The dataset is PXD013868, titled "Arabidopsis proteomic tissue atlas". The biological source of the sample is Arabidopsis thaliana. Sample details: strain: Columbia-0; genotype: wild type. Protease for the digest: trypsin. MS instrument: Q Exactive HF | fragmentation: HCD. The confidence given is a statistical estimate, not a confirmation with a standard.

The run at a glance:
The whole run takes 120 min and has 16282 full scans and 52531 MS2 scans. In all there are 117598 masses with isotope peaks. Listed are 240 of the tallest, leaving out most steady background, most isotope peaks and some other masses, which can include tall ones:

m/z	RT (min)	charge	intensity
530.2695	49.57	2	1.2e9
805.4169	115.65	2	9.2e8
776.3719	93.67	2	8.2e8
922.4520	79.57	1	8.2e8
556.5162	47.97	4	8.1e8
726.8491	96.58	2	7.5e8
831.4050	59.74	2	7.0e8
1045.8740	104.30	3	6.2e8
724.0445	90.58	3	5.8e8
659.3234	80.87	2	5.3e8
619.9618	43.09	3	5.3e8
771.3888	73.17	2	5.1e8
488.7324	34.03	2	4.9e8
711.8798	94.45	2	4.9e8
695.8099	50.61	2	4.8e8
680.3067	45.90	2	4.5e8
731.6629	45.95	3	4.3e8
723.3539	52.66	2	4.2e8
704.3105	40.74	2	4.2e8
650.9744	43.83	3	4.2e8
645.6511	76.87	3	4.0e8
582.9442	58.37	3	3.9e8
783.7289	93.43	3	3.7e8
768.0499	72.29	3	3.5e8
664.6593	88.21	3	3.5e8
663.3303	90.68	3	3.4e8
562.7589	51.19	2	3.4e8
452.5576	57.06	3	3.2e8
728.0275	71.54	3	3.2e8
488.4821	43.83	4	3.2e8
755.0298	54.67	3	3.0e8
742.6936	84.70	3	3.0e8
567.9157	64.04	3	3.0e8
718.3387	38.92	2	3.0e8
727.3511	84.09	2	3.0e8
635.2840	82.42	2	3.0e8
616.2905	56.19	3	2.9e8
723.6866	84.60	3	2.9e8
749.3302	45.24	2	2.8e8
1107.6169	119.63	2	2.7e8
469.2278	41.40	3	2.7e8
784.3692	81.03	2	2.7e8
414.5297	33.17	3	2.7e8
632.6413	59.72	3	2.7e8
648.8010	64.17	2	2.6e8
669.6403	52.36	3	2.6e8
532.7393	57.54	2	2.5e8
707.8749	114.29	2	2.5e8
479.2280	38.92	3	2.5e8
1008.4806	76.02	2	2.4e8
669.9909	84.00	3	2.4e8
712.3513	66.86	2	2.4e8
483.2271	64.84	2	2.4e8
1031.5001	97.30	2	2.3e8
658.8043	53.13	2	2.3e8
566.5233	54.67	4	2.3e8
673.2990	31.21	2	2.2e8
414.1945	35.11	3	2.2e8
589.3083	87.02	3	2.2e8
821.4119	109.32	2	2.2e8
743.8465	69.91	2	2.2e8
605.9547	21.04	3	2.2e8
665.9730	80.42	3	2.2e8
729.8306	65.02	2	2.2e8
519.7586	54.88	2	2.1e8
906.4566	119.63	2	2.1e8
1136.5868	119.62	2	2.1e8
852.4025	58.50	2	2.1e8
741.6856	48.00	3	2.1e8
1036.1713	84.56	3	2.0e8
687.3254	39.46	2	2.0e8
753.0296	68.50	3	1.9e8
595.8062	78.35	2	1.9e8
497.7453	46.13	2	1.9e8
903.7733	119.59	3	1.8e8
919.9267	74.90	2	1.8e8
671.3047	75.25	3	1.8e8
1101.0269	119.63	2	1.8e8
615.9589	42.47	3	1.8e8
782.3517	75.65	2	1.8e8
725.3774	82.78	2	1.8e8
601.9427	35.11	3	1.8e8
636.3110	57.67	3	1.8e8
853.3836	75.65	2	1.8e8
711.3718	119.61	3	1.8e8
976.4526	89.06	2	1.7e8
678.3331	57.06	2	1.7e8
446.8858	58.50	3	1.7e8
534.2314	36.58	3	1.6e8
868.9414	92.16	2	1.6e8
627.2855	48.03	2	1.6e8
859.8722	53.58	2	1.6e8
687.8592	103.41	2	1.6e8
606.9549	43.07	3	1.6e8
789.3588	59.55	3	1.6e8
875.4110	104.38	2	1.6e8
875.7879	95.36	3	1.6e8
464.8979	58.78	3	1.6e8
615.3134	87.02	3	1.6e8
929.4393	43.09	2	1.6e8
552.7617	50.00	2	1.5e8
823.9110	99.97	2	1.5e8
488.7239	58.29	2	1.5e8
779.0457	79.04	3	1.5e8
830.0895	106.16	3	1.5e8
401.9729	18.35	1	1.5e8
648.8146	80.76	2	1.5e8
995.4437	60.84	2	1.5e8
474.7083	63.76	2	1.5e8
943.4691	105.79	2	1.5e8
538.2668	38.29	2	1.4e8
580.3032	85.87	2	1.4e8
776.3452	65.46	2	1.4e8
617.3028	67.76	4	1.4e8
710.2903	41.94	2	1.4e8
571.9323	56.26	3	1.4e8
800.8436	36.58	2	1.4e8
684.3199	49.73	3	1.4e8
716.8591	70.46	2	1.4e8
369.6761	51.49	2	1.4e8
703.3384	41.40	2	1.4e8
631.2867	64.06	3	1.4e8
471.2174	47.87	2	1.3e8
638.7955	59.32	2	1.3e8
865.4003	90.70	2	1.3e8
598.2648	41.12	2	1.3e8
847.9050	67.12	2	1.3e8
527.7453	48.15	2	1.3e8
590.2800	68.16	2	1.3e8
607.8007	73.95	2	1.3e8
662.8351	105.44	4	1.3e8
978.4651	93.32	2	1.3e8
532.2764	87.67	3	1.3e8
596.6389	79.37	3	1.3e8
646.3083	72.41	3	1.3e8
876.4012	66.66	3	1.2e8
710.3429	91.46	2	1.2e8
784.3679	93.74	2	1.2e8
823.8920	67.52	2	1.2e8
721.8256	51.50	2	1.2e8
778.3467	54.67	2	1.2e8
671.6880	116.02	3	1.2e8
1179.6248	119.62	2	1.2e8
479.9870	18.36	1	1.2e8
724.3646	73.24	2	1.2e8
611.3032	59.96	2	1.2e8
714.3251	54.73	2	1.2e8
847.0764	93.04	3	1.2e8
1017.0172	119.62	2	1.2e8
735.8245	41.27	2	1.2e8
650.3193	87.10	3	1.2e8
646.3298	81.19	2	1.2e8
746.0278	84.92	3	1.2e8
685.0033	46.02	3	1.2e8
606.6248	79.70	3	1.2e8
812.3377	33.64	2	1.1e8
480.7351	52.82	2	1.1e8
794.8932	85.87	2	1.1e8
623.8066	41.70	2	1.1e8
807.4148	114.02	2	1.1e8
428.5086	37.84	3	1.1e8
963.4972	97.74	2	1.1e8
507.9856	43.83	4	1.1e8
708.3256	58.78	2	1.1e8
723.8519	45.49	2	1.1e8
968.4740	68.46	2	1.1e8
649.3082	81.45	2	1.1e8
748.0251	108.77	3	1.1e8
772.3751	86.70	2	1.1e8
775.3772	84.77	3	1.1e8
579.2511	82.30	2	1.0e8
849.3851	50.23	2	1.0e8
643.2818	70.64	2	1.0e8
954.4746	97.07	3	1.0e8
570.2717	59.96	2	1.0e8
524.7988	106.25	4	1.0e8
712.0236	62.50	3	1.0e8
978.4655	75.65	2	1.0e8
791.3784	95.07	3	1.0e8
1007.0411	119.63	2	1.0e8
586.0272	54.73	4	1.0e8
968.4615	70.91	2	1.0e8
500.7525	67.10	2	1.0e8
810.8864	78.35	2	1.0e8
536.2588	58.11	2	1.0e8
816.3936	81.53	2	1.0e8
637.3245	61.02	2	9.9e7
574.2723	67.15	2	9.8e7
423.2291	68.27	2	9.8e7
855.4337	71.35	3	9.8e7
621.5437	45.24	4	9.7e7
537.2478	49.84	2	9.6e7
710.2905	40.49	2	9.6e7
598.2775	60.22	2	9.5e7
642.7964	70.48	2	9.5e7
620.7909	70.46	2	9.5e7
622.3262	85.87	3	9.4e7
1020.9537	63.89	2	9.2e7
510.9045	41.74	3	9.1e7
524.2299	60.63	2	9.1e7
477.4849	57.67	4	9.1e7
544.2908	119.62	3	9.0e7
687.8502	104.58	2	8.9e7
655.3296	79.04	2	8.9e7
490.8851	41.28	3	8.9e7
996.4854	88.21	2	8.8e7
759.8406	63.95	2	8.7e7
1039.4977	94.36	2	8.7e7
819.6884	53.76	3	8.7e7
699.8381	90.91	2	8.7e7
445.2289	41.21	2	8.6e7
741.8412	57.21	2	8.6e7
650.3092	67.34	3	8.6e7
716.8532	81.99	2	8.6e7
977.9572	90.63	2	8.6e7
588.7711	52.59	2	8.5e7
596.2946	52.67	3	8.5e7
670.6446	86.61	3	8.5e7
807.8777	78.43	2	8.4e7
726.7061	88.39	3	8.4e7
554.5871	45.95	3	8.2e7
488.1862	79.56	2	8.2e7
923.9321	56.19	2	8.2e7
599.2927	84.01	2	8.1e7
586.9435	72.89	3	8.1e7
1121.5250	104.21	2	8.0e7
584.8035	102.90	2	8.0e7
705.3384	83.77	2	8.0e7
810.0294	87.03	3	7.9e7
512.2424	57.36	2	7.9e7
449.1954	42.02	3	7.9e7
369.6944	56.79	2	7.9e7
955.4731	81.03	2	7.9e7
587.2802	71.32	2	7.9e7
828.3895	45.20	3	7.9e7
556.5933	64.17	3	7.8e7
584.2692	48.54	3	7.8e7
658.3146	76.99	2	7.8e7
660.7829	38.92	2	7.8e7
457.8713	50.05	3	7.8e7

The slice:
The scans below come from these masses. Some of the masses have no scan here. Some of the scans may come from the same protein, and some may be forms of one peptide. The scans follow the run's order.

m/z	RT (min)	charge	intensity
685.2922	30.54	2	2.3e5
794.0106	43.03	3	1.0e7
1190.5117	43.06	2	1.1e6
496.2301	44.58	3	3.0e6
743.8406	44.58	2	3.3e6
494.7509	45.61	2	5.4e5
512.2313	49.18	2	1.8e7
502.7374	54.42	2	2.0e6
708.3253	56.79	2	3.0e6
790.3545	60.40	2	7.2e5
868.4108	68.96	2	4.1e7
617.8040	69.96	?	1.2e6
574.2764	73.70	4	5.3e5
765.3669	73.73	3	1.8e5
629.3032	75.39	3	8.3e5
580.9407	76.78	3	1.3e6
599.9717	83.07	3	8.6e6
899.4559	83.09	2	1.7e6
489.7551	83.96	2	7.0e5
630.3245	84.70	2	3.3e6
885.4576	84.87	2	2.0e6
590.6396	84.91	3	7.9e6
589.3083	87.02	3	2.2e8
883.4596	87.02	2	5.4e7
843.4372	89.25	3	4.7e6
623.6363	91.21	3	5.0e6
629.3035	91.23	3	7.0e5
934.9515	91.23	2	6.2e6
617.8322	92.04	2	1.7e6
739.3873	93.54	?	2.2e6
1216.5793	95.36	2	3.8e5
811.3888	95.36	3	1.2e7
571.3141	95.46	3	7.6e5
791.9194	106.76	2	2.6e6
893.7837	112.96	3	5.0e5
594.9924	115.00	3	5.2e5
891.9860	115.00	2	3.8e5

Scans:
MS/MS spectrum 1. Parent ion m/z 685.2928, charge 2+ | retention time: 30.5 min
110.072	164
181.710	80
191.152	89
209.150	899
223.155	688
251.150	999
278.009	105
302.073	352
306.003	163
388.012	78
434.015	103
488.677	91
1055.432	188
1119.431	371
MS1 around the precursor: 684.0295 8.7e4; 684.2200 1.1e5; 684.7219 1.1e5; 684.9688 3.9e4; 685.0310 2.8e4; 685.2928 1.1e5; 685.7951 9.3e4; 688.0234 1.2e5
Annotated peaks: 1119.431 = y9, 251.150 = b2, 1055.432 = y9-64, 223.155 = a2, 110.072 = Imm-H
Peptide candidates:
- HLPM(ox)YDEM(ox)SSK - 60%
Source protein: Adenosine kinase 2 (ADK2, Q9LZG0), if the peptide is right

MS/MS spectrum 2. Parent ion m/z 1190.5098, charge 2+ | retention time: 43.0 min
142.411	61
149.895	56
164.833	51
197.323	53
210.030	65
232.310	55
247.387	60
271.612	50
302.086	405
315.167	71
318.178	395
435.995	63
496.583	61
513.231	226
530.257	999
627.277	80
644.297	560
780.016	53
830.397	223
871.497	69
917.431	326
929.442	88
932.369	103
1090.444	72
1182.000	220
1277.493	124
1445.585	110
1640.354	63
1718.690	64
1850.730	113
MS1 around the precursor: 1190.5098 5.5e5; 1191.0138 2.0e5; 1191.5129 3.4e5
Annotated peaks: 318.178 = y3, 530.257 = y5, 644.297 = y6, 830.397 = y8, 917.431 = y9, 1090.444 = y20^2, 315.167 = b3, 932.369 = b8, 1277.493 = b11, 513.231 = y5-17, 627.277 = y6-17, 1445.585 = b13-18, 1718.690 = b16-18, 1182.000 = parent-17^2
Peptide candidates:
- TVNYDSHDETDSVSSVNPDNGK - 90%
Source protein: Calcium-binding EF hand family protein (AN1_LOCUS2300, A0A654ECX6)

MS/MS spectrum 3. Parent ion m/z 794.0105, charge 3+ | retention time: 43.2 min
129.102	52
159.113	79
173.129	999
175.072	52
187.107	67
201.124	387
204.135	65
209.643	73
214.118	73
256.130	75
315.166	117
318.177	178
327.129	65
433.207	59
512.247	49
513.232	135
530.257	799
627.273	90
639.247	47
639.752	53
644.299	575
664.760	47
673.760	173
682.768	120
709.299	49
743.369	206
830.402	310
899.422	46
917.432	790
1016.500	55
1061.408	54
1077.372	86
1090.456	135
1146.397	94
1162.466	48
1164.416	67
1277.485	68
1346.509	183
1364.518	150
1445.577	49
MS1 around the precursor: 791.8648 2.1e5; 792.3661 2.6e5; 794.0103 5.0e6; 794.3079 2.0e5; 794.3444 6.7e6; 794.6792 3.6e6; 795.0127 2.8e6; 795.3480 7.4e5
The same neutral mass as scan 2, at another charge and at about the same time. Recurring here: that scan's b3, b11, y3, y5, y6, y8, y9 and y20^2.
Annotated peaks: 204.135 = y2, 318.177 = y3, 433.207 = y4, 530.257 = y5, 644.299 = y6, 743.369 = y7, 830.402 = y8, 917.432 = y9, 1016.500 = y10, 1090.456 = y20^2, 201.124 = b2, 315.166 = b3, 1061.408 = b9, 1162.466 = b10, 1277.485 = b11, 639.247 = b11^2, 1364.518 = b12, 682.768 = b12^2, 129.102 = y1-18, 187.107 = y2-17, 512.247 = y5-18, 513.232 = y5-17, 627.273 = y6-17, 899.422 = y9-18, 1346.509 = b12-18, 673.760 = b12-18^2, 1445.577 = b13-18, 173.129 = a2, 175.072 = internal SS, 214.118 = internal VN, 327.129 = internal NPD, 639.752 = b11^2 M+1
Peptide candidates:
- TVNYDSHDETDSVSSVNPDNGK - 99%
Source protein: Calcium-binding EF hand family protein (AN1_LOCUS2300, A0A654ECX6)

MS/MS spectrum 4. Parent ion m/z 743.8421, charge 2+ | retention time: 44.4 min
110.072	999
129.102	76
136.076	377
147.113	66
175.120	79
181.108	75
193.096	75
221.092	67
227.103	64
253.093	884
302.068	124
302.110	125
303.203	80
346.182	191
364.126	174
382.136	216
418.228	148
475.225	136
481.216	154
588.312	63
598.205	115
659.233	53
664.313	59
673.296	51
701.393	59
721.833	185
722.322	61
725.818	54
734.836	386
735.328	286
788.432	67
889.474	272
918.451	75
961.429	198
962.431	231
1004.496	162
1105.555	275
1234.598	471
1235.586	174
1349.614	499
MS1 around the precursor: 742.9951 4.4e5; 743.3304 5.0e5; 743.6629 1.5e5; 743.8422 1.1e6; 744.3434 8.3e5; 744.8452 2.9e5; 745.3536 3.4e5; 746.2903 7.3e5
Annotated peaks: 175.120 = y1, 346.182 = y3, 475.225 = y4, 588.312 = y5, 701.393 = y6, 788.432 = y7, 889.474 = y8, 1004.496 = y9, 1105.555 = y10, 1234.598 = y11, 1349.614 = y12, 253.093 = b2, 382.136 = b3, 598.205 = b5, 364.126 = b3-18, 734.836 = parent-18^2, 735.328 = parent-17^2, 110.072 = Imm-H
Peptide candidates:
- HDETDTSLLENGR - 99%
Source protein: Inositol polyphosphate multikinase beta (IPK2b, Q9FLT2)

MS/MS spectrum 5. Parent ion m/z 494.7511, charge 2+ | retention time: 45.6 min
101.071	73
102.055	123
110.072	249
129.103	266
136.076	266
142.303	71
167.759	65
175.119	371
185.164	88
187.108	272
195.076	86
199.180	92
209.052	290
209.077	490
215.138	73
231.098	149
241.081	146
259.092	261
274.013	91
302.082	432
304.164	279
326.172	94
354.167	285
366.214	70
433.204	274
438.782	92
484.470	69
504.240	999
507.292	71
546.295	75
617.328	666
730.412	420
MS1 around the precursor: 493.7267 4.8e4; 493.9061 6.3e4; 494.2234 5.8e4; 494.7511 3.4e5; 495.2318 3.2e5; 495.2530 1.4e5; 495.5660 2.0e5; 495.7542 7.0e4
Annotated peaks: 175.119 = y1, 304.164 = y2, 433.204 = y3, 504.240 = y4, 617.328 = y5, 730.412 = y6, 259.092 = b2, 241.081 = b2-18, 354.167 = b3-18, 102.055 = a1, 231.098 = a2
Peptide candidates:
- EELLAEER - 99%
Source protein: U11/U12 small nuclear ribonucleoprotein 48 kDa protein (SNRNP48, Q9M8X2)

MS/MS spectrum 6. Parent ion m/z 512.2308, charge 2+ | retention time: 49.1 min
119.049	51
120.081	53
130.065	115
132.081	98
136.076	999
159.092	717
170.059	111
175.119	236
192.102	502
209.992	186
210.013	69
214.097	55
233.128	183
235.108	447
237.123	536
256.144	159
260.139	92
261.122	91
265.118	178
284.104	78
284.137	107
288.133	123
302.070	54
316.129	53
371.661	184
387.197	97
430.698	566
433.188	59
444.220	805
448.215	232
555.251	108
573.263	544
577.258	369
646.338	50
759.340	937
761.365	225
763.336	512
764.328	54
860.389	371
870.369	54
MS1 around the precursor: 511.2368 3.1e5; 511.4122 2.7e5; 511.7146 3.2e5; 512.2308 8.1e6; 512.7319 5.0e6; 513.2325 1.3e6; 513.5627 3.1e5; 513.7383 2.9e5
Annotated peaks: 175.119 = y1, 387.197 = y3, 444.220 = y4, 573.263 = y5, 759.340 = y6, 860.389 = y7, 430.698 = y7^2, 265.118 = b2, 214.097 = y4-17^2, 555.251 = y5-18, 371.661 = y6-17^2, 433.188 = b3-18, 237.123 = a2, 260.139 = internal TW-28, 288.133 = internal TW, 316.129 = internal WE, 136.076 = Imm-Y, 159.092 = Imm-W
Peptide candidates:
- YTWEGPDR - 95%
Source protein: hypothetical protein (AXX17_At3g09720, A0A384KII4)

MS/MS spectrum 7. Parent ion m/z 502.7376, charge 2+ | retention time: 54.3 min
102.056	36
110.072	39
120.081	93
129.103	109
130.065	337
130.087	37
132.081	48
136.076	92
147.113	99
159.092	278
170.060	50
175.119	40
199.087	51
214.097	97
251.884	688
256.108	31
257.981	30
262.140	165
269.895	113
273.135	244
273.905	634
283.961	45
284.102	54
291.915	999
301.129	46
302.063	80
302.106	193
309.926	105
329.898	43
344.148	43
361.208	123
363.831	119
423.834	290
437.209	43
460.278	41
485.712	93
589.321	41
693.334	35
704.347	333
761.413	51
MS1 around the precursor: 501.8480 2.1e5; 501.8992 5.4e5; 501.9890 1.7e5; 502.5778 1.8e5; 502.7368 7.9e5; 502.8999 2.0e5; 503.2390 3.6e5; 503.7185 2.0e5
Annotated peaks: 147.113 = y1, 262.140 = y2, 361.208 = y3, 460.278 = y4, 589.321 = y5, 704.347 = y6, 301.129 = b2, 129.103 = y1-18, 130.087 = y1-17, 284.102 = b2-17, 273.135 = a2, 344.148 = internal DEV, 102.056 = Imm-E, 159.092 = Imm-W
Peptide candidates:
- NWDEVVDK - 99%
Source protein: Calmodulin-binding heat-shock protein (Q9FHQ0)

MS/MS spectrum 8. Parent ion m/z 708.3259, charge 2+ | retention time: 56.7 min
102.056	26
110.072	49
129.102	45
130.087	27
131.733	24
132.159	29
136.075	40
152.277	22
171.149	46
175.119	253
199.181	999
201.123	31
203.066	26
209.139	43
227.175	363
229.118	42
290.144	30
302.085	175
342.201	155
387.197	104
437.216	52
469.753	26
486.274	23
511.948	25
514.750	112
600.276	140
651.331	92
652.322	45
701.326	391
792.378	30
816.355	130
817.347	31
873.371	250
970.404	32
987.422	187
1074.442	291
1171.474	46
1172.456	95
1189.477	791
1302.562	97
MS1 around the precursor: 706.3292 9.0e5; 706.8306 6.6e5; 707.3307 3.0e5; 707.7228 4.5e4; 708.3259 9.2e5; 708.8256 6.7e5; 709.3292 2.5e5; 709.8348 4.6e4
Annotated peaks: 175.119 = y1, 290.144 = y2, 437.216 = y3, 600.276 = y4, 701.326 = y5, 816.355 = y6, 873.371 = y7, 987.422 = y8, 1074.442 = y9, 1189.477 = y10, 1302.562 = y11, 227.175 = b2, 342.201 = b3, 970.404 = y8-17, 1171.474 = y10-18, 1172.456 = y10-17, 199.181 = a2, 201.123 = internal ID-28, 203.066 = internal DS, 229.118 = internal ID, 136.075 = Imm-Y
Peptide candidates:
- IIDSNGN(deam)TYFDR - 99%
Source protein: Berberine bridge enzyme-like 11 (At1g30730, Q9SA88)

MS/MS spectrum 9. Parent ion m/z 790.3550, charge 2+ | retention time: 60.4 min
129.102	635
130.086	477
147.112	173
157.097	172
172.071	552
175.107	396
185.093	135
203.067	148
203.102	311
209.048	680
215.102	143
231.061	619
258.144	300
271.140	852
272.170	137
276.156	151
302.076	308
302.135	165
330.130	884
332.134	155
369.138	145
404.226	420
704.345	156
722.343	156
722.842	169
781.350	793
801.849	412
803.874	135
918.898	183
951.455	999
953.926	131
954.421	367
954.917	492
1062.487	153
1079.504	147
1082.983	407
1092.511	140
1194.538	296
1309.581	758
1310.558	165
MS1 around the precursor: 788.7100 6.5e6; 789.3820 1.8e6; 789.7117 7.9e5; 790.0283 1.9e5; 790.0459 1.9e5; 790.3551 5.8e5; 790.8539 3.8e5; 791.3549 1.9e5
Annotated peaks: 404.226 = y4, 781.350 = y7, 951.455 = y9, 1079.504 = y10, 1194.538 = y11, 1309.581 = y12, 172.071 = b2, 271.140 = b3, 1062.487 = y10-17, 369.138 = b4-17, 330.130 = internal VDD
Peptide candidates:
- NGVDDQGIN(deam)FDTGAR - 90%
Source protein: Probable fructokinase-1 (At2g31390, Q9SID0)

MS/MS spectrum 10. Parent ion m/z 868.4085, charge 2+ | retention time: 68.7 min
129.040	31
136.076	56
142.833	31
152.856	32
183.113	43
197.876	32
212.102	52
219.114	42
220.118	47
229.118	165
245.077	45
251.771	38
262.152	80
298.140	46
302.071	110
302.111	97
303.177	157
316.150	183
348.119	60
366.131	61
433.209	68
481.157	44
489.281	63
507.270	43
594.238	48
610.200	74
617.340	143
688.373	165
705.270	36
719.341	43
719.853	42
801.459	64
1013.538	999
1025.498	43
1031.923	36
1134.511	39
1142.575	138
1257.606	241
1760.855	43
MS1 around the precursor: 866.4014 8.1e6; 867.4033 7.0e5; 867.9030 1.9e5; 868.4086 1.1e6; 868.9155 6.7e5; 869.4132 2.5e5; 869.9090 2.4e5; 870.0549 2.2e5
Annotated peaks: 262.152 = y2, 489.281 = y4, 617.340 = y5, 688.373 = y6, 801.459 = y7, 1013.538 = y9, 507.270 = y9^2, 1142.575 = y10, 1257.606 = y11, 229.118 = b2, 316.150 = b3, 594.238 = b5, 298.140 = b3-18, 705.270 = b6-18, 245.077 = internal DE, 348.119 = internal DSY-18, 366.131 = internal DSY, 481.157 = internal DSYD, 136.076 = Imm-Y
Peptide candidates:
- IDSYDEPDLAQNLSR - 99%
Source protein: Inositol 1,3,4-trisphosphate 5/6-kinase 4 (ITPK4, O80568)

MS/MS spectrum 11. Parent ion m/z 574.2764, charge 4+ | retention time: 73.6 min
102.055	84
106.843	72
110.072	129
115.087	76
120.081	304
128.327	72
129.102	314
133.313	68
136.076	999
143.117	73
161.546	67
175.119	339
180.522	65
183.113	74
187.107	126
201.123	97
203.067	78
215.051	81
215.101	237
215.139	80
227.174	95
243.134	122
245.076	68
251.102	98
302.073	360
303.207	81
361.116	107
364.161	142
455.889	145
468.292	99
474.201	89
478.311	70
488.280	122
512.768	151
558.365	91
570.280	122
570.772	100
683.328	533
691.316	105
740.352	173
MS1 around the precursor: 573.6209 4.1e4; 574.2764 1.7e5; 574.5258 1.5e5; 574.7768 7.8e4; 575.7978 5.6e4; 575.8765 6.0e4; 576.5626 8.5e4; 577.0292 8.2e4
Annotated peaks: 175.119 = y1, 512.768 = y9^2, 570.280 = y10^2, 683.328 = y12^2, 455.889 = y12^3, 740.352 = y13^2, 361.116 = b3, 474.201 = b4, 102.055 = Imm-E, 110.072 = Imm-H
Peptide candidates:
- AC(cam)ELLEVNPEDAVHVGDDRR - 90%
Source protein: Haloacid dehalogenase-like hydrolase (HAD) superfamily protein (At2g41250, Q9ZVB6)

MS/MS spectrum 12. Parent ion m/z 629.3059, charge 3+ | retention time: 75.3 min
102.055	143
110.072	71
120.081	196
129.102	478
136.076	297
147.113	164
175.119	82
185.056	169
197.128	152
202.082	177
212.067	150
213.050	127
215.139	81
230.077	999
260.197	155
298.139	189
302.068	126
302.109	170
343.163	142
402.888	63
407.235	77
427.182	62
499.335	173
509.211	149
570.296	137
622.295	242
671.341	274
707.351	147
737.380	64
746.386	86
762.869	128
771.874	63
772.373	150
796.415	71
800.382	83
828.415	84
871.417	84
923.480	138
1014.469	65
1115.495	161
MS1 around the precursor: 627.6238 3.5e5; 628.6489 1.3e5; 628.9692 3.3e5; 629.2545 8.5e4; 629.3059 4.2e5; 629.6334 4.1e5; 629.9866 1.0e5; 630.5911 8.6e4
Annotated peaks: 147.113 = y1, 260.197 = y2, 407.235 = y3, 570.296 = y4, 671.341 = y5, 800.382 = y6, 871.417 = y7, 1115.495 = y9, 622.295 = y10^2, 707.351 = y12^2, 771.874 = y13^2, 828.415 = y14^2, 230.077 = b2, 343.163 = b3, 1014.469 = b9, 129.102 = y1-18, 762.869 = y13-18^2, 796.415 = y14-64^2, 212.067 = b2-18, 213.050 = b2-17, 202.082 = a2, 102.055 = Imm-E, 136.076 = Imm-Y, 772.373 = y13^2 M+1
Peptide candidates:
- DNLEGLKDEAETYM(ox)LK with an M+1 precursor - 99%
Source protein: Structural maintenance of chromosomes protein 4 (SMC4, Q9FJL0)

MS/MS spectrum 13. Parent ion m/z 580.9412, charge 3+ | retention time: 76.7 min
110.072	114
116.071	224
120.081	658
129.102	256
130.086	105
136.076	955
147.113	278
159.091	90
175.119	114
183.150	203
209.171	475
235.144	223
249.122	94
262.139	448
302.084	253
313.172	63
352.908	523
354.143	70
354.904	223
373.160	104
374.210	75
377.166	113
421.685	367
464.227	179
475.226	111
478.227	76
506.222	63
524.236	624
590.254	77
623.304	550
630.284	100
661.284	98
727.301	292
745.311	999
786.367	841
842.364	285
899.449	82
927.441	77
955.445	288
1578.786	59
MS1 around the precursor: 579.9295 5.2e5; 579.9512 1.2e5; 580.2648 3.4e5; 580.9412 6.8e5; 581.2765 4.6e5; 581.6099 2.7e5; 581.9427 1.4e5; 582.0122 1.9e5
Annotated peaks: 147.113 = y1, 262.139 = y2, 377.166 = y3, 524.236 = y4, 623.304 = y5, 786.367 = y6, 899.449 = y7, 630.284 = b5, 745.311 = b6, 373.160 = b6^2, 842.364 = b7, 421.685 = b7^2, 955.445 = b8, 478.227 = b8^2, 129.102 = y1-18, 130.086 = y1-17, 506.222 = y4-18, 727.301 = b6-18, 374.210 = internal PLY, 120.081 = Imm-F, 136.076 = Imm-Y
Peptide candidates:
- TQRDEDPLYVFDDK - 99%
Source protein: Lysine-specific demethylase JMJ21 (JMJ21, Q9M9E8)

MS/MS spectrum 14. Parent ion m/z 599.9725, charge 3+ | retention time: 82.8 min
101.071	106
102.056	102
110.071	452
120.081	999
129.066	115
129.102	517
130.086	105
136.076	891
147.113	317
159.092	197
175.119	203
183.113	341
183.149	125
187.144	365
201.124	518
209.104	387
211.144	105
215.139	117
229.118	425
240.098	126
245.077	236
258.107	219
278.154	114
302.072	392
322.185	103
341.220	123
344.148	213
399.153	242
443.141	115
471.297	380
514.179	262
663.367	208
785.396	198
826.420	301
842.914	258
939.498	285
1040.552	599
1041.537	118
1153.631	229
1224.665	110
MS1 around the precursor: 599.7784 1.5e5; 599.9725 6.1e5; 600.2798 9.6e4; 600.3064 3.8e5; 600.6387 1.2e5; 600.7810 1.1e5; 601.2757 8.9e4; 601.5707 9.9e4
Annotated peaks: 147.113 = y1, 471.297 = y4, 826.420 = y6, 939.498 = y7, 1040.552 = y8, 1153.631 = y9, 1224.665 = y10, 663.367 = y11^2, 785.396 = y13^2, 842.914 = y14^2, 229.118 = b2, 344.148 = b3, 129.102 = y1-18, 130.086 = y1-17, 201.124 = a2, 187.144 = internal LT-28, 215.139 = internal LT, 245.077 = internal DE, 102.056 = Imm-E, 110.071 = Imm-H, 159.092 = Imm-W
Peptide candidates:
- IDDETALTLW(diox)HPNLK - 85%
Source protein: Probable fructokinase-1 (At2g31390, Q9SID0)

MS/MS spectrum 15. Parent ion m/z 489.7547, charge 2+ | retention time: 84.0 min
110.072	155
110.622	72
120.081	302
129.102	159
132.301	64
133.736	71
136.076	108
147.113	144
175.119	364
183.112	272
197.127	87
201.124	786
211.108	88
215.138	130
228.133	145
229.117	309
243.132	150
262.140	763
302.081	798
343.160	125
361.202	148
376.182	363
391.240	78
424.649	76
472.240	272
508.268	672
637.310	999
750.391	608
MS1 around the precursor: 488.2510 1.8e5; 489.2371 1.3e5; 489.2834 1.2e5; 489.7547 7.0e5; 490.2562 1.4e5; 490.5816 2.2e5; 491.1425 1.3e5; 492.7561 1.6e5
Annotated peaks: 175.119 = y1, 361.202 = y2, 508.268 = y3, 637.310 = y4, 750.391 = y5, 229.117 = b2, 211.108 = b2-18, 201.124 = a2, 215.138 = internal IE-28, 243.132 = internal IE, 120.081 = Imm-F
Peptide candidates:
- EVIEFWR - 99%
Source protein: Exonuclease V, chloroplastic (At5g60370, Q9FKK6)

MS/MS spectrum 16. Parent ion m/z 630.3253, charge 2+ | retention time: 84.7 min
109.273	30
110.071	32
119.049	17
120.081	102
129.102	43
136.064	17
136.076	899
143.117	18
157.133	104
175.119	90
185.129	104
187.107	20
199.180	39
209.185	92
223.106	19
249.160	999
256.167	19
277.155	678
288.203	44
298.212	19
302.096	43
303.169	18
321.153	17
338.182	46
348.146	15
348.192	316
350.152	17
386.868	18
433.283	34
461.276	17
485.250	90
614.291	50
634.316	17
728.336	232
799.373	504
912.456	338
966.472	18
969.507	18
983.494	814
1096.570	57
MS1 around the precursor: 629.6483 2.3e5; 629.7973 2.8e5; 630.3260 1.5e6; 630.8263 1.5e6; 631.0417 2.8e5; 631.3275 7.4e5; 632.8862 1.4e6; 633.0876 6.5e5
Annotated peaks: 175.119 = y1, 338.182 = y2, 485.250 = y3, 614.291 = y4, 728.336 = y5, 799.373 = y6, 912.456 = y7, 983.494 = y8, 1096.570 = y9, 277.155 = b2, 348.192 = b3, 461.276 = b4, 321.153 = y2-17, 966.472 = y8-17, 249.160 = a2, 433.283 = a4, 157.133 = internal LA-28, 185.129 = internal LA, 256.167 = internal ALA, 298.212 = internal LAL, 120.081 = Imm-F, 136.076 = Imm-Y
Peptide candidates:
- YLALANEFYR - 99%
Source protein: Berberine bridge enzyme-like 11 (At1g30730, Q9SA88) (or a close relative)

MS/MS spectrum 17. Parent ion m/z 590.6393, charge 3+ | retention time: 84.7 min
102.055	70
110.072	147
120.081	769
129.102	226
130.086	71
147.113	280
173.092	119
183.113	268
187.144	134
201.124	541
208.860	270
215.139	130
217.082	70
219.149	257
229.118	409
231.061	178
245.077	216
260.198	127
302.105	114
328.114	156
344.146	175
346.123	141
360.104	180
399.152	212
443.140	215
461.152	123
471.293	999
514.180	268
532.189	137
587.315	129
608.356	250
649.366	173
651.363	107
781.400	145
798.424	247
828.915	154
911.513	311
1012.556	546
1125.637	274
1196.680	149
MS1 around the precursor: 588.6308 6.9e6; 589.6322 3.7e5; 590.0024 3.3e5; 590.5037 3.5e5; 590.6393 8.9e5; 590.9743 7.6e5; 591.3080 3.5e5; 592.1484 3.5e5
Against scan 14, this peptide measures about 28.00 Da lighter. Recurring here: that scan's b2, b3, y1 and y4. Moved by the same mass: scan 14's y6 to 798.424, y7 to 911.513, y8 to 1012.556, y9 to 1125.637, y10 to 1196.680.
Annotated peaks: 147.113 = y1, 260.198 = y2, 471.293 = y4, 608.356 = y5, 798.424 = y6, 911.513 = y7, 1012.556 = y8, 1125.637 = y9, 1196.680 = y10, 649.366 = y11^2, 828.915 = y14^2, 229.118 = b2, 344.146 = b3, 129.102 = y1-18, 130.086 = y1-17, 781.400 = y6-17, 201.124 = a2, 173.092 = internal TA, 187.144 = internal LT-28, 215.139 = internal LT, 217.082 = internal DE-28, 231.061 = internal DD, 245.077 = internal DE, 328.114 = internal DET-18, 346.123 = internal DET, 360.104 = internal DDE, 461.152 = internal DDET, 102.055 = Imm-E, 110.072 = Imm-H
Peptide candidates:
- IDDETALTLW(kyn)HPNLK - 90%
Source protein: Probable fructokinase-1 (At2g31390, Q9SID0)

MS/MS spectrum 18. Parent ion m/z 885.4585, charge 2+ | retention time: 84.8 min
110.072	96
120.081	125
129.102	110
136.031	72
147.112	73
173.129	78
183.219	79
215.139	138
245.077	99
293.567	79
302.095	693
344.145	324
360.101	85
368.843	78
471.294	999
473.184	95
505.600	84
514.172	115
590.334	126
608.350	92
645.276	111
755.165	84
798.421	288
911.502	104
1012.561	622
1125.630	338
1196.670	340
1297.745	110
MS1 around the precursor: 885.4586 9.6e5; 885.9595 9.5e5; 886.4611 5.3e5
The same neutral mass as scan 17, at another charge and at about the same time. The peaks in common include that scan's y1, y4, y5, y6, y7, y8, y9 and y10.
Annotated peaks: 147.112 = y1, 471.294 = y4, 608.350 = y5, 798.421 = y6, 911.502 = y7, 1012.561 = y8, 1125.630 = y9, 1196.670 = y10, 1297.745 = y11, 344.145 = b3, 473.184 = b4, 645.276 = b6, 129.102 = y1-18, 590.334 = y10-17^2, 215.139 = internal LT, 245.077 = internal DE, 360.101 = internal DDE, 110.072 = Imm-H
Peptide candidates:
- IDDETALTLW(kyn)HPNLK - 90%
Source protein: Probable fructokinase-1 (At2g31390, Q9SID0)

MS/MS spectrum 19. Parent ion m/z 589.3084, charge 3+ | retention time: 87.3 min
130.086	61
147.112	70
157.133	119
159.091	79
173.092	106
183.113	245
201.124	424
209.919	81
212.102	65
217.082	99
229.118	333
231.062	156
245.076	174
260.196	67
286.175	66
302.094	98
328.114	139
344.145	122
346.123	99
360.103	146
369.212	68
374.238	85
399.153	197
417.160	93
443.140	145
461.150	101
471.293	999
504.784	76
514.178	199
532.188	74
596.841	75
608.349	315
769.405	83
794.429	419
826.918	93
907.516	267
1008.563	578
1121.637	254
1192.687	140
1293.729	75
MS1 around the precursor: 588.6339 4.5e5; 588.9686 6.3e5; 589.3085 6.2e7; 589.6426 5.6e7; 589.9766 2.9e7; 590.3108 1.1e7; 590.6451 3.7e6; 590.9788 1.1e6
Against scan 17, this peptide measures about 3.99 Da lighter. The peaks in common include that scan's b2, b3, y1, y2, y4 and y5. Moved by the same mass: that scan's y6 to 794.429, y7 to 907.516, y8 to 1008.563, y9 to 1121.637, y10 to 1192.687.
Annotated peaks: 147.112 = y1, 260.196 = y2, 374.238 = y3, 471.293 = y4, 608.349 = y5, 794.429 = y6, 907.516 = y7, 1008.563 = y8, 504.784 = y8^2, 1121.637 = y9, 1192.687 = y10, 596.841 = y10^2, 1293.729 = y11, 769.405 = y13^2, 826.918 = y14^2, 229.118 = b2, 344.145 = b3, 130.086 = y1-17, 201.124 = a2, 173.092 = internal TA, 212.102 = internal PN, 217.082 = internal DE-28, 231.062 = internal DD, 245.076 = internal DE, 286.175 = internal TAL, 328.114 = internal DET-18, 346.123 = internal DET, 360.103 = internal DDE, 417.160 = internal DETA, 461.150 = internal DDET, 159.091 = Imm-W
Peptide candidates:
- IDDETALTLWHPNLK - 99%
Source protein: Probable fructokinase-1 (At2g31390, Q9SID0)

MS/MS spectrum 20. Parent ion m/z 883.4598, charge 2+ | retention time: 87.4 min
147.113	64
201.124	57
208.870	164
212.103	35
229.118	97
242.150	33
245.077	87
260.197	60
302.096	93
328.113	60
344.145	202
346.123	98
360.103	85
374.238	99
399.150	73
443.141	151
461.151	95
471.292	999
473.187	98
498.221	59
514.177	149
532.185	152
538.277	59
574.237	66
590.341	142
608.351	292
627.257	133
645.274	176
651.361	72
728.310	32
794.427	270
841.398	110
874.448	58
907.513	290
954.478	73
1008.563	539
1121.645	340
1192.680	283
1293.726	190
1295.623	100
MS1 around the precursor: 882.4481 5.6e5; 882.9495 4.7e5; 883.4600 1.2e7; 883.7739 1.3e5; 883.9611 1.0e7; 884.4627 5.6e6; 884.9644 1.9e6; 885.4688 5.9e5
Same neutral mass as scan 19, in a different charge state and at about the same time. Recurring here: scan 19's y4, y5, y6, y7, y8, y9, y10 and y11.
Annotated peaks: 147.113 = y1, 260.197 = y2, 374.238 = y3, 471.292 = y4, 608.351 = y5, 794.427 = y6, 907.513 = y7, 1008.563 = y8, 1121.645 = y9, 1192.680 = y10, 1293.726 = y11, 229.118 = b2, 344.145 = b3, 473.187 = b4, 574.237 = b5, 645.274 = b6, 1295.623 = b11, 627.257 = b6-18, 841.398 = b8-18, 954.478 = b9-18, 201.124 = a2, 874.448 = parent-18^2, 212.103 = internal PN, 245.077 = internal DE, 328.113 = internal DET-18, 346.123 = internal DET, 360.103 = internal DDE, 461.151 = internal DDET, 538.277 = internal TLWH
Peptide candidates:
- IDDETALTLWHPNLK - 99%
Source protein: Probable fructokinase-1 (At2g31390, Q9SID0)

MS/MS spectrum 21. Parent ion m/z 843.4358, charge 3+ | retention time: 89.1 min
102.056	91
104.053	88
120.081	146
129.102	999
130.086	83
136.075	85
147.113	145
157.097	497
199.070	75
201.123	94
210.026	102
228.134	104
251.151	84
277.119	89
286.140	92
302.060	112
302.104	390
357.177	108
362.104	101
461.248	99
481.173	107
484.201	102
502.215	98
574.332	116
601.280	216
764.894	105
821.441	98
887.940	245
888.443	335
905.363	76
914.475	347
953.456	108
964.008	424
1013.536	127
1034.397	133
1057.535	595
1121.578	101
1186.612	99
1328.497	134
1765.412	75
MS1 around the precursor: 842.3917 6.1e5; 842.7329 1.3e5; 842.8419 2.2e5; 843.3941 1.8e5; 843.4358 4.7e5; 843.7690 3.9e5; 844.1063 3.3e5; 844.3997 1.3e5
Annotated peaks: 147.113 = y1, 1057.535 = y9, 764.894 = y13^2, 821.441 = y14^2, 914.475 = y15^2, 964.008 = y16^2, 1013.536 = y17^2, 1121.578 = y19^2, 157.097 = b2, 286.140 = b3, 502.215 = b5, 601.280 = b6, 130.086 = y1-17, 484.201 = b5-18, 129.102 = a2, 102.056 = Imm-E
Peptide candidates:
- GVESEVVWITNQKPVEEDEVIK with an M+1 precursor - 90%
Source protein: At1g19710 (At1g19710, Q67Z55)

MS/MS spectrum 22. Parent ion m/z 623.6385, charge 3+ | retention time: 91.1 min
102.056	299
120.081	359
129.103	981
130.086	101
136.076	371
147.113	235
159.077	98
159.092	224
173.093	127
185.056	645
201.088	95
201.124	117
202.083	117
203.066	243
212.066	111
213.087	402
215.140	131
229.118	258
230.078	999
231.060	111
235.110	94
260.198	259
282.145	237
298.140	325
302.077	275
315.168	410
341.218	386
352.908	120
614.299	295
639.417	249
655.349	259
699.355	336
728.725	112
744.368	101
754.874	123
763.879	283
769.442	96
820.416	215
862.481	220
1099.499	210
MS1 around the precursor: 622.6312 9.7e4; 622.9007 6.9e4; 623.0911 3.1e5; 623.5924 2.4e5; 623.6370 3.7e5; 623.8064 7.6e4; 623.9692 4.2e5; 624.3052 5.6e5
Annotated peaks: 147.113 = y1, 260.198 = y2, 655.349 = y5, 1099.499 = y9, 614.299 = y10^2, 699.355 = y12^2, 763.879 = y13^2, 820.416 = y14^2, 230.078 = b2, 129.103 = y1-18, 130.086 = y1-17, 754.874 = y13-18^2, 212.066 = b2-18, 202.083 = a2, 315.168 = a3, 173.093 = internal EA-28, 201.088 = internal EA, 102.056 = Imm-E, 136.076 = Imm-Y
Peptide candidates:
- DNLEGLKDEAETYMLK - 99%
Source protein: Structural maintenance of chromosomes protein 4 (SMC4, Q9FJL0)

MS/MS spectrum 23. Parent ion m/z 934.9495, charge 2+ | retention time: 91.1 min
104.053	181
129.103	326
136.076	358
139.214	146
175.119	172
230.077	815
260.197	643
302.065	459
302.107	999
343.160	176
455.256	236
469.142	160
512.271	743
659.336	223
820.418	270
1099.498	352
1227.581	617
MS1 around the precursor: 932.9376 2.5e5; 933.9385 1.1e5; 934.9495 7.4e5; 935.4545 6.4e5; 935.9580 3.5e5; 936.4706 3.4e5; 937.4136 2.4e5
Same neutral mass as scan 22, in a different charge state and at about the same time. Recurring here: scan 22's b2, y2, y9 and y14^2.
Annotated peaks: 260.197 = y2, 1099.498 = y9, 820.418 = y14^2, 230.077 = b2, 343.160 = b3, 129.103 = y1-18, 104.053 = Imm-M, 136.076 = Imm-Y
Peptide candidates:
- DNLEGLKDEAETYMLK - 90%
Source protein: Structural maintenance of chromosomes protein 4 (SMC4, Q9FJL0)

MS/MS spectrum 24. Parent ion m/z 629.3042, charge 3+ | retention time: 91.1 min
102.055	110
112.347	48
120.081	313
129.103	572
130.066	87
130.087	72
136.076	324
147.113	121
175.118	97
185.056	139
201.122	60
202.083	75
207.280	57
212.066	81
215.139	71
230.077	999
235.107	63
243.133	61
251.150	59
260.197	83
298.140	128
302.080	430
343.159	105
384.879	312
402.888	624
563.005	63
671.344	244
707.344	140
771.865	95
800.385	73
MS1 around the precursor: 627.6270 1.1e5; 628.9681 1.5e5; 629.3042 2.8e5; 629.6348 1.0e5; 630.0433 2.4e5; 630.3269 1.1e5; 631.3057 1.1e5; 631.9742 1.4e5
Annotated peaks: 147.113 = y1, 260.197 = y2, 671.344 = y5, 800.385 = y6, 707.344 = y12^2, 771.865 = y13^2, 230.077 = b2, 343.159 = b3, 129.103 = y1-18, 130.087 = y1-17, 212.066 = b2-18, 202.083 = a2, 215.139 = internal LE-28, 243.133 = internal LE, 102.055 = Imm-E, 136.076 = Imm-Y
Peptide candidates:
- DNLEGLKDEAETYM(ox)LK with an M+1 precursor - 90%
Source protein: Structural maintenance of chromosomes protein 4 (SMC4, Q9FJL0)

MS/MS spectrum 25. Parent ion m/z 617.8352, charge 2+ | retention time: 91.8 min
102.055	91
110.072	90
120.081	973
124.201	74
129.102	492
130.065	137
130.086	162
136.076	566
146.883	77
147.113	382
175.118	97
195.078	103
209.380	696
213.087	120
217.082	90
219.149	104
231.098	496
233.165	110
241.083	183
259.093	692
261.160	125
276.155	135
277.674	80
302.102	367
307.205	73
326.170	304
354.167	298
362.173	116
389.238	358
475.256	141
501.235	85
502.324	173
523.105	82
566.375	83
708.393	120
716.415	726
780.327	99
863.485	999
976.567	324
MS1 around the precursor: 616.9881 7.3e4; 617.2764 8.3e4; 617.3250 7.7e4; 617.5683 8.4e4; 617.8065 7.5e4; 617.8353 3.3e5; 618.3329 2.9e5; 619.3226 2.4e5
Annotated peaks: 147.113 = y1, 276.155 = y2, 389.238 = y3, 502.324 = y4, 716.415 = y6, 863.485 = y7, 976.567 = y8, 259.093 = b2, 129.102 = y1-18, 130.086 = y1-17, 241.083 = b2-18, 354.167 = b3-18, 501.235 = b4-18, 102.055 = a1, 231.098 = a2, 233.165 = internal IF-28, 261.160 = internal IF, 362.173 = internal FVD, 475.256 = internal IFVD, 120.081 = Imm-F
Peptide candidates:
- EEIFVDIIEK - 90%
Source protein: AP-4 complex subunit mu (AP4M, Q9SB50)

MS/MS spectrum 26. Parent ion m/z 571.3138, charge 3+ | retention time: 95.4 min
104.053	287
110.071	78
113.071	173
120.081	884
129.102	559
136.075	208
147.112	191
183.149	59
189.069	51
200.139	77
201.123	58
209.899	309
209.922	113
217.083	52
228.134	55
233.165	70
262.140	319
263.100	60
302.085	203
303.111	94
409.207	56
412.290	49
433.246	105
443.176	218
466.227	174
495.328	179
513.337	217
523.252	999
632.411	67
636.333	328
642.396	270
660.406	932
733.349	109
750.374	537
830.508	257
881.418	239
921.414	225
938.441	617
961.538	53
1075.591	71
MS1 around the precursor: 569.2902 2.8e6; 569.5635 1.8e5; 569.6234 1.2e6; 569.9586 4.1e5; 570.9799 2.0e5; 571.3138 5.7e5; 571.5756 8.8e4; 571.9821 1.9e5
Annotated peaks: 147.112 = y1, 262.140 = y2, 409.207 = y3, 466.227 = y4, 523.252 = y5, 636.333 = y6, 750.374 = y7, 881.418 = y8, 938.441 = y9, 412.290 = b4, 513.337 = b5, 660.406 = b6, 830.508 = b8, 961.538 = b9, 1075.591 = b10, 129.102 = y1-18, 733.349 = y7-17, 921.414 = y9-17, 495.328 = b5-18, 642.396 = b6-18, 632.411 = a6, 189.069 = internal GM, 200.139 = internal NL-28, 228.134 = internal NL, 263.100 = internal FD, 303.111 = internal GMN, 433.246 = internal LATF, 104.053 = Imm-M, 120.081 = Imm-F
Peptide candidates:
- KVLATFIGMNLGGFDK with an M+1 precursor - 99%
Source protein: Berberine bridge enzyme-like 11 (At1g30730, Q9SA88)

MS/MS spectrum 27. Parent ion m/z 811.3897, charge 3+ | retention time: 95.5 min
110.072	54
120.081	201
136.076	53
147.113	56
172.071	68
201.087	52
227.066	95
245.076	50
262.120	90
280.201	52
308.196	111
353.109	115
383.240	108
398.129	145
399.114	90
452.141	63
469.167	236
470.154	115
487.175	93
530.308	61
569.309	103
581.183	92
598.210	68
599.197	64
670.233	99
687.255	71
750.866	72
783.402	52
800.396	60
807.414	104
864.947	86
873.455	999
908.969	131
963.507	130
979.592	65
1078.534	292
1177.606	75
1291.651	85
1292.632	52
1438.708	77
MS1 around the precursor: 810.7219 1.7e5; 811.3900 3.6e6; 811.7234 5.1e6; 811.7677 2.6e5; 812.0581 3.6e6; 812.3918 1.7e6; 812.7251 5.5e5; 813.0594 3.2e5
Annotated peaks: 147.113 = y1, 383.240 = y3, 530.308 = y4, 807.414 = y6, 963.507 = y8, 1078.534 = y9, 1177.606 = y10, 1291.651 = y11, 1438.708 = y12, 873.455 = y15^2, 908.969 = y16^2, 245.076 = b2, 487.175 = b5, 687.255 = b7, 864.947 = y15-17^2, 227.066 = b2-18, 398.129 = b4-18, 399.114 = b4-17, 469.167 = b5-18, 470.154 = b5-17, 598.210 = b6-18, 599.197 = b6-17, 670.233 = b7-17, 172.071 = internal GN, 201.087 = internal AE, 262.120 = internal FN, 308.196 = internal PPI, 569.309 = internal PPIFN, 110.072 = Imm-H, 120.081 = Imm-F, 136.076 = Imm-Y
Peptide candidates:
- EDGNAEAPPIFNVDGVNYFHVK - 99%
Source protein: AP-4 complex subunit mu (AP4M, Q9SB50)

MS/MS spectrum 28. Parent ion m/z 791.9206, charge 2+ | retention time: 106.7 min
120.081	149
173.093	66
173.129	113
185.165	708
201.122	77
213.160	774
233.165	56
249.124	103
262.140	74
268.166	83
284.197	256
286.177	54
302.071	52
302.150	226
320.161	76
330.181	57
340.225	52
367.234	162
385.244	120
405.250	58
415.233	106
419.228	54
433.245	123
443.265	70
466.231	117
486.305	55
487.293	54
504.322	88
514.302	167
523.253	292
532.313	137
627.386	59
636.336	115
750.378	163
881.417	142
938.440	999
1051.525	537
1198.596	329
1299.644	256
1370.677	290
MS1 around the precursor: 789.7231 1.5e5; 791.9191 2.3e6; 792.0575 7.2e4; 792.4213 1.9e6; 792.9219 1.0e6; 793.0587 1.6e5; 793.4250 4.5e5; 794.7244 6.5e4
Annotated peaks: 262.140 = y2, 466.231 = y4, 523.253 = y5, 636.336 = y6, 750.378 = y7, 881.417 = y8, 938.440 = y9, 1051.525 = y10, 1198.596 = y11, 1299.644 = y12, 1370.677 = y13, 213.160 = b2, 284.197 = b3, 385.244 = b4, 532.313 = b5, 367.234 = b4-18, 514.302 = b5-18, 627.386 = b6-18, 185.165 = a2, 504.322 = a5, 173.093 = internal AT, 249.124 = internal TF, 268.166 = internal LAT-18, 286.177 = internal LAT, 302.150 = internal ATF-18, 320.161 = internal ATF, 419.228 = internal TFIG, 433.245 = internal LATF, 120.081 = Imm-F
Peptide candidates:
- VLATFIGMNLGGFDK - 99%
Source protein: Berberine bridge enzyme-like 11 (At1g30730, Q9SA88)

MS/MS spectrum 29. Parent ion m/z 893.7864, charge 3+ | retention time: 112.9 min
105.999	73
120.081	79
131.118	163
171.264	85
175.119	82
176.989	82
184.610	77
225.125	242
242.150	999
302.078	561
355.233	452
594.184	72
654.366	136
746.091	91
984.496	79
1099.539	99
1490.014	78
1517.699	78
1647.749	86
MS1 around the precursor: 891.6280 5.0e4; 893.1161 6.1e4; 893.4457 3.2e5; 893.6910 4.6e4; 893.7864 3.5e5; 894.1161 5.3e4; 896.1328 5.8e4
Annotated peaks: 175.119 = y1, 654.366 = y6, 984.496 = y9, 1099.539 = y10, 1517.699 = y14, 242.150 = b2, 355.233 = b3, 225.125 = b2-17, 120.081 = Imm-F
Peptide candidates:
- LQILSTDFIEGDFVDAC(cam)VGLTHAR with an M+2 precursor - 90%
Source protein: AT4g34920/F11I11_160 (T11I11.160, Q9SW43)

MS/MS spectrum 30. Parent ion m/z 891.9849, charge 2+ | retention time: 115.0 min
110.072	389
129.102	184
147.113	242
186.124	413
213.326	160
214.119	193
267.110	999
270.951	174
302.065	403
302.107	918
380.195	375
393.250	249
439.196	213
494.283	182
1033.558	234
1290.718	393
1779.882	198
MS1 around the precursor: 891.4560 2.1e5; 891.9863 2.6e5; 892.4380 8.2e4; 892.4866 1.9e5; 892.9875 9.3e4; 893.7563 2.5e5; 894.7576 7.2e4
Annotated peaks: 147.113 = y1, 393.250 = y3, 267.110 = b2, 380.195 = b3, 1033.558 = b9, 129.102 = y1-18, 110.072 = Imm-H
Peptide candidates:
- HEIIEQVLAIEDVFK - 90%
Source protein: Radical SAM superfamily protein (At2g39670, F4IVY6)

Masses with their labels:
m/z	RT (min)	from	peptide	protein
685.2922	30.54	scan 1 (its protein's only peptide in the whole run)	HLPM(ox)YDEM(ox)SSK (uncertain)	ADK2, if the peptide is right (rests on one peptide)
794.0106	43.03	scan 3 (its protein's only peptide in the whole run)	TVNYDSHDETDSVSSVNPDNGK	Calcium-binding EF hand family protein (A0A654ECX6) (rests on one peptide)
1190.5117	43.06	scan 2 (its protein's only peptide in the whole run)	TVNYDSHDETDSVSSVNPDNGK	Calcium-binding EF hand family protein (A0A654ECX6) (rests on one peptide)
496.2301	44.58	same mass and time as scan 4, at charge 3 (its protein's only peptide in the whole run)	HDETDTSLLENGR	IPK2b (rests on one peptide)
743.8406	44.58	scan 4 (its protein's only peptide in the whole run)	HDETDTSLLENGR	IPK2b (rests on one peptide)
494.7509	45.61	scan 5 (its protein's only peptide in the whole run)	EELLAEER	SNRNP48 (rests on one peptide)
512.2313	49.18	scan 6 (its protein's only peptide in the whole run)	YTWEGPDR	hypothetical protein (A0A384KII4) (rests on one peptide)
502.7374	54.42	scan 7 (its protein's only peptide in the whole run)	NWDEVVDK	Calmodulin-binding heat-shock protein (Q9FHQ0) (rests on one peptide)
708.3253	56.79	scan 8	IIDSNGN(deam)TYFDR	At1g30730
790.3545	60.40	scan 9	NGVDDQGIN(deam)FDTGAR	At2g31390
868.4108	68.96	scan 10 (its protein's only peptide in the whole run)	IDSYDEPDLAQNLSR	ITPK4 (rests on one peptide)
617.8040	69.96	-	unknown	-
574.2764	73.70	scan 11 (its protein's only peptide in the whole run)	AC(cam)ELLEVNPEDAVHVGDDRR	Haloacid dehalogenase-like hydrolase (HAD) superfamily protein (Q9ZVB6) (rests on one peptide)
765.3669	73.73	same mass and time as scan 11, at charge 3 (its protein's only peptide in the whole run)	AC(cam)ELLEVNPEDAVHVGDDRR	Haloacid dehalogenase-like hydrolase (HAD) superfamily protein (Q9ZVB6) (rests on one peptide)
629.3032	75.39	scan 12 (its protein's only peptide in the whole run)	DNLEGLKDEAETYM(ox)LK with an M+1 precursor	SMC4 (rests on one peptide)
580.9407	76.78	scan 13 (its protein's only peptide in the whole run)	TQRDEDPLYVFDDK	JMJ21 (rests on one peptide)
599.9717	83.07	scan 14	IDDETALTLW(diox)HPNLK	At2g31390
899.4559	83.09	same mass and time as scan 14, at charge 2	IDDETALTLW(diox)HPNLK	At2g31390
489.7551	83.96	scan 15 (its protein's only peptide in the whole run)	EVIEFWR	At5g60370 (rests on one peptide)
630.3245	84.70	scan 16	YLALANEFYR	At1g30730 (or a close relative)
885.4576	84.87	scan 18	IDDETALTLW(kyn)HPNLK	At2g31390
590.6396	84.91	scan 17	IDDETALTLW(kyn)HPNLK	At2g31390
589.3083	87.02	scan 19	IDDETALTLWHPNLK	At2g31390
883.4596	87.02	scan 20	IDDETALTLWHPNLK	At2g31390
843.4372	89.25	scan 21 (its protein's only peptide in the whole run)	GVESEVVWITNQKPVEEDEVIK with an M+1 precursor	At1g19710 (Q67Z55) (rests on one peptide)
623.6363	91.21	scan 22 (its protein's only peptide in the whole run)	DNLEGLKDEAETYMLK	SMC4 (rests on one peptide)
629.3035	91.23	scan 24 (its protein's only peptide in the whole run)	DNLEGLKDEAETYM(ox)LK with an M+1 precursor	SMC4 (rests on one peptide)
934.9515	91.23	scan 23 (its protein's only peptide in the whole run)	DNLEGLKDEAETYMLK	SMC4 (rests on one peptide)
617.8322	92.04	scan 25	EEIFVDIIEK	AP4M
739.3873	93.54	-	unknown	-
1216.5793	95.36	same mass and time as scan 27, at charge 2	EDGNAEAPPIFNVDGVNYFHVK	AP4M
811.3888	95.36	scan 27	EDGNAEAPPIFNVDGVNYFHVK	AP4M
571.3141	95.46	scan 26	KVLATFIGMNLGGFDK with an M+1 precursor	At1g30730
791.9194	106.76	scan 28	VLATFIGMNLGGFDK	At1g30730
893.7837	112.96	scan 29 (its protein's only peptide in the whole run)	LQILSTDFIEGDFVDAC(cam)VGLTHAR with an M+2 precursor	T11I11.160 (rests on one peptide)
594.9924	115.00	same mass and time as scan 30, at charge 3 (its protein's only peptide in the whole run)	HEIIEQVLAIEDVFK	Radical SAM superfamily protein (F4IVY6) (rests on one peptide)
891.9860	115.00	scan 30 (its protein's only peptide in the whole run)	HEIIEQVLAIEDVFK	Radical SAM superfamily protein (F4IVY6) (rests on one peptide)

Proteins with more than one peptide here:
- Scans 8, 16, 26 and 28: 4 peptides of Berberine bridge enzyme-like 11 (At1g30730, Q9SA88). These scans cover residues 204-215, 300-315 and 446-455 of its 526 residues. 1 of the peptides could also come from a close relative.
- Scans 9, 14, 17, 18, 19 and 20: 2 peptides of Probable fructokinase-1 (At2g31390, Q9SID0). These scans cover residues 79-93 and 214-228 of its 325 residues.
- Scans 25 and 27: 2 peptides of AP-4 complex subunit mu (AP4M, Q9SB50). These scans cover residues 42-63 and 185-194 of its 451 residues.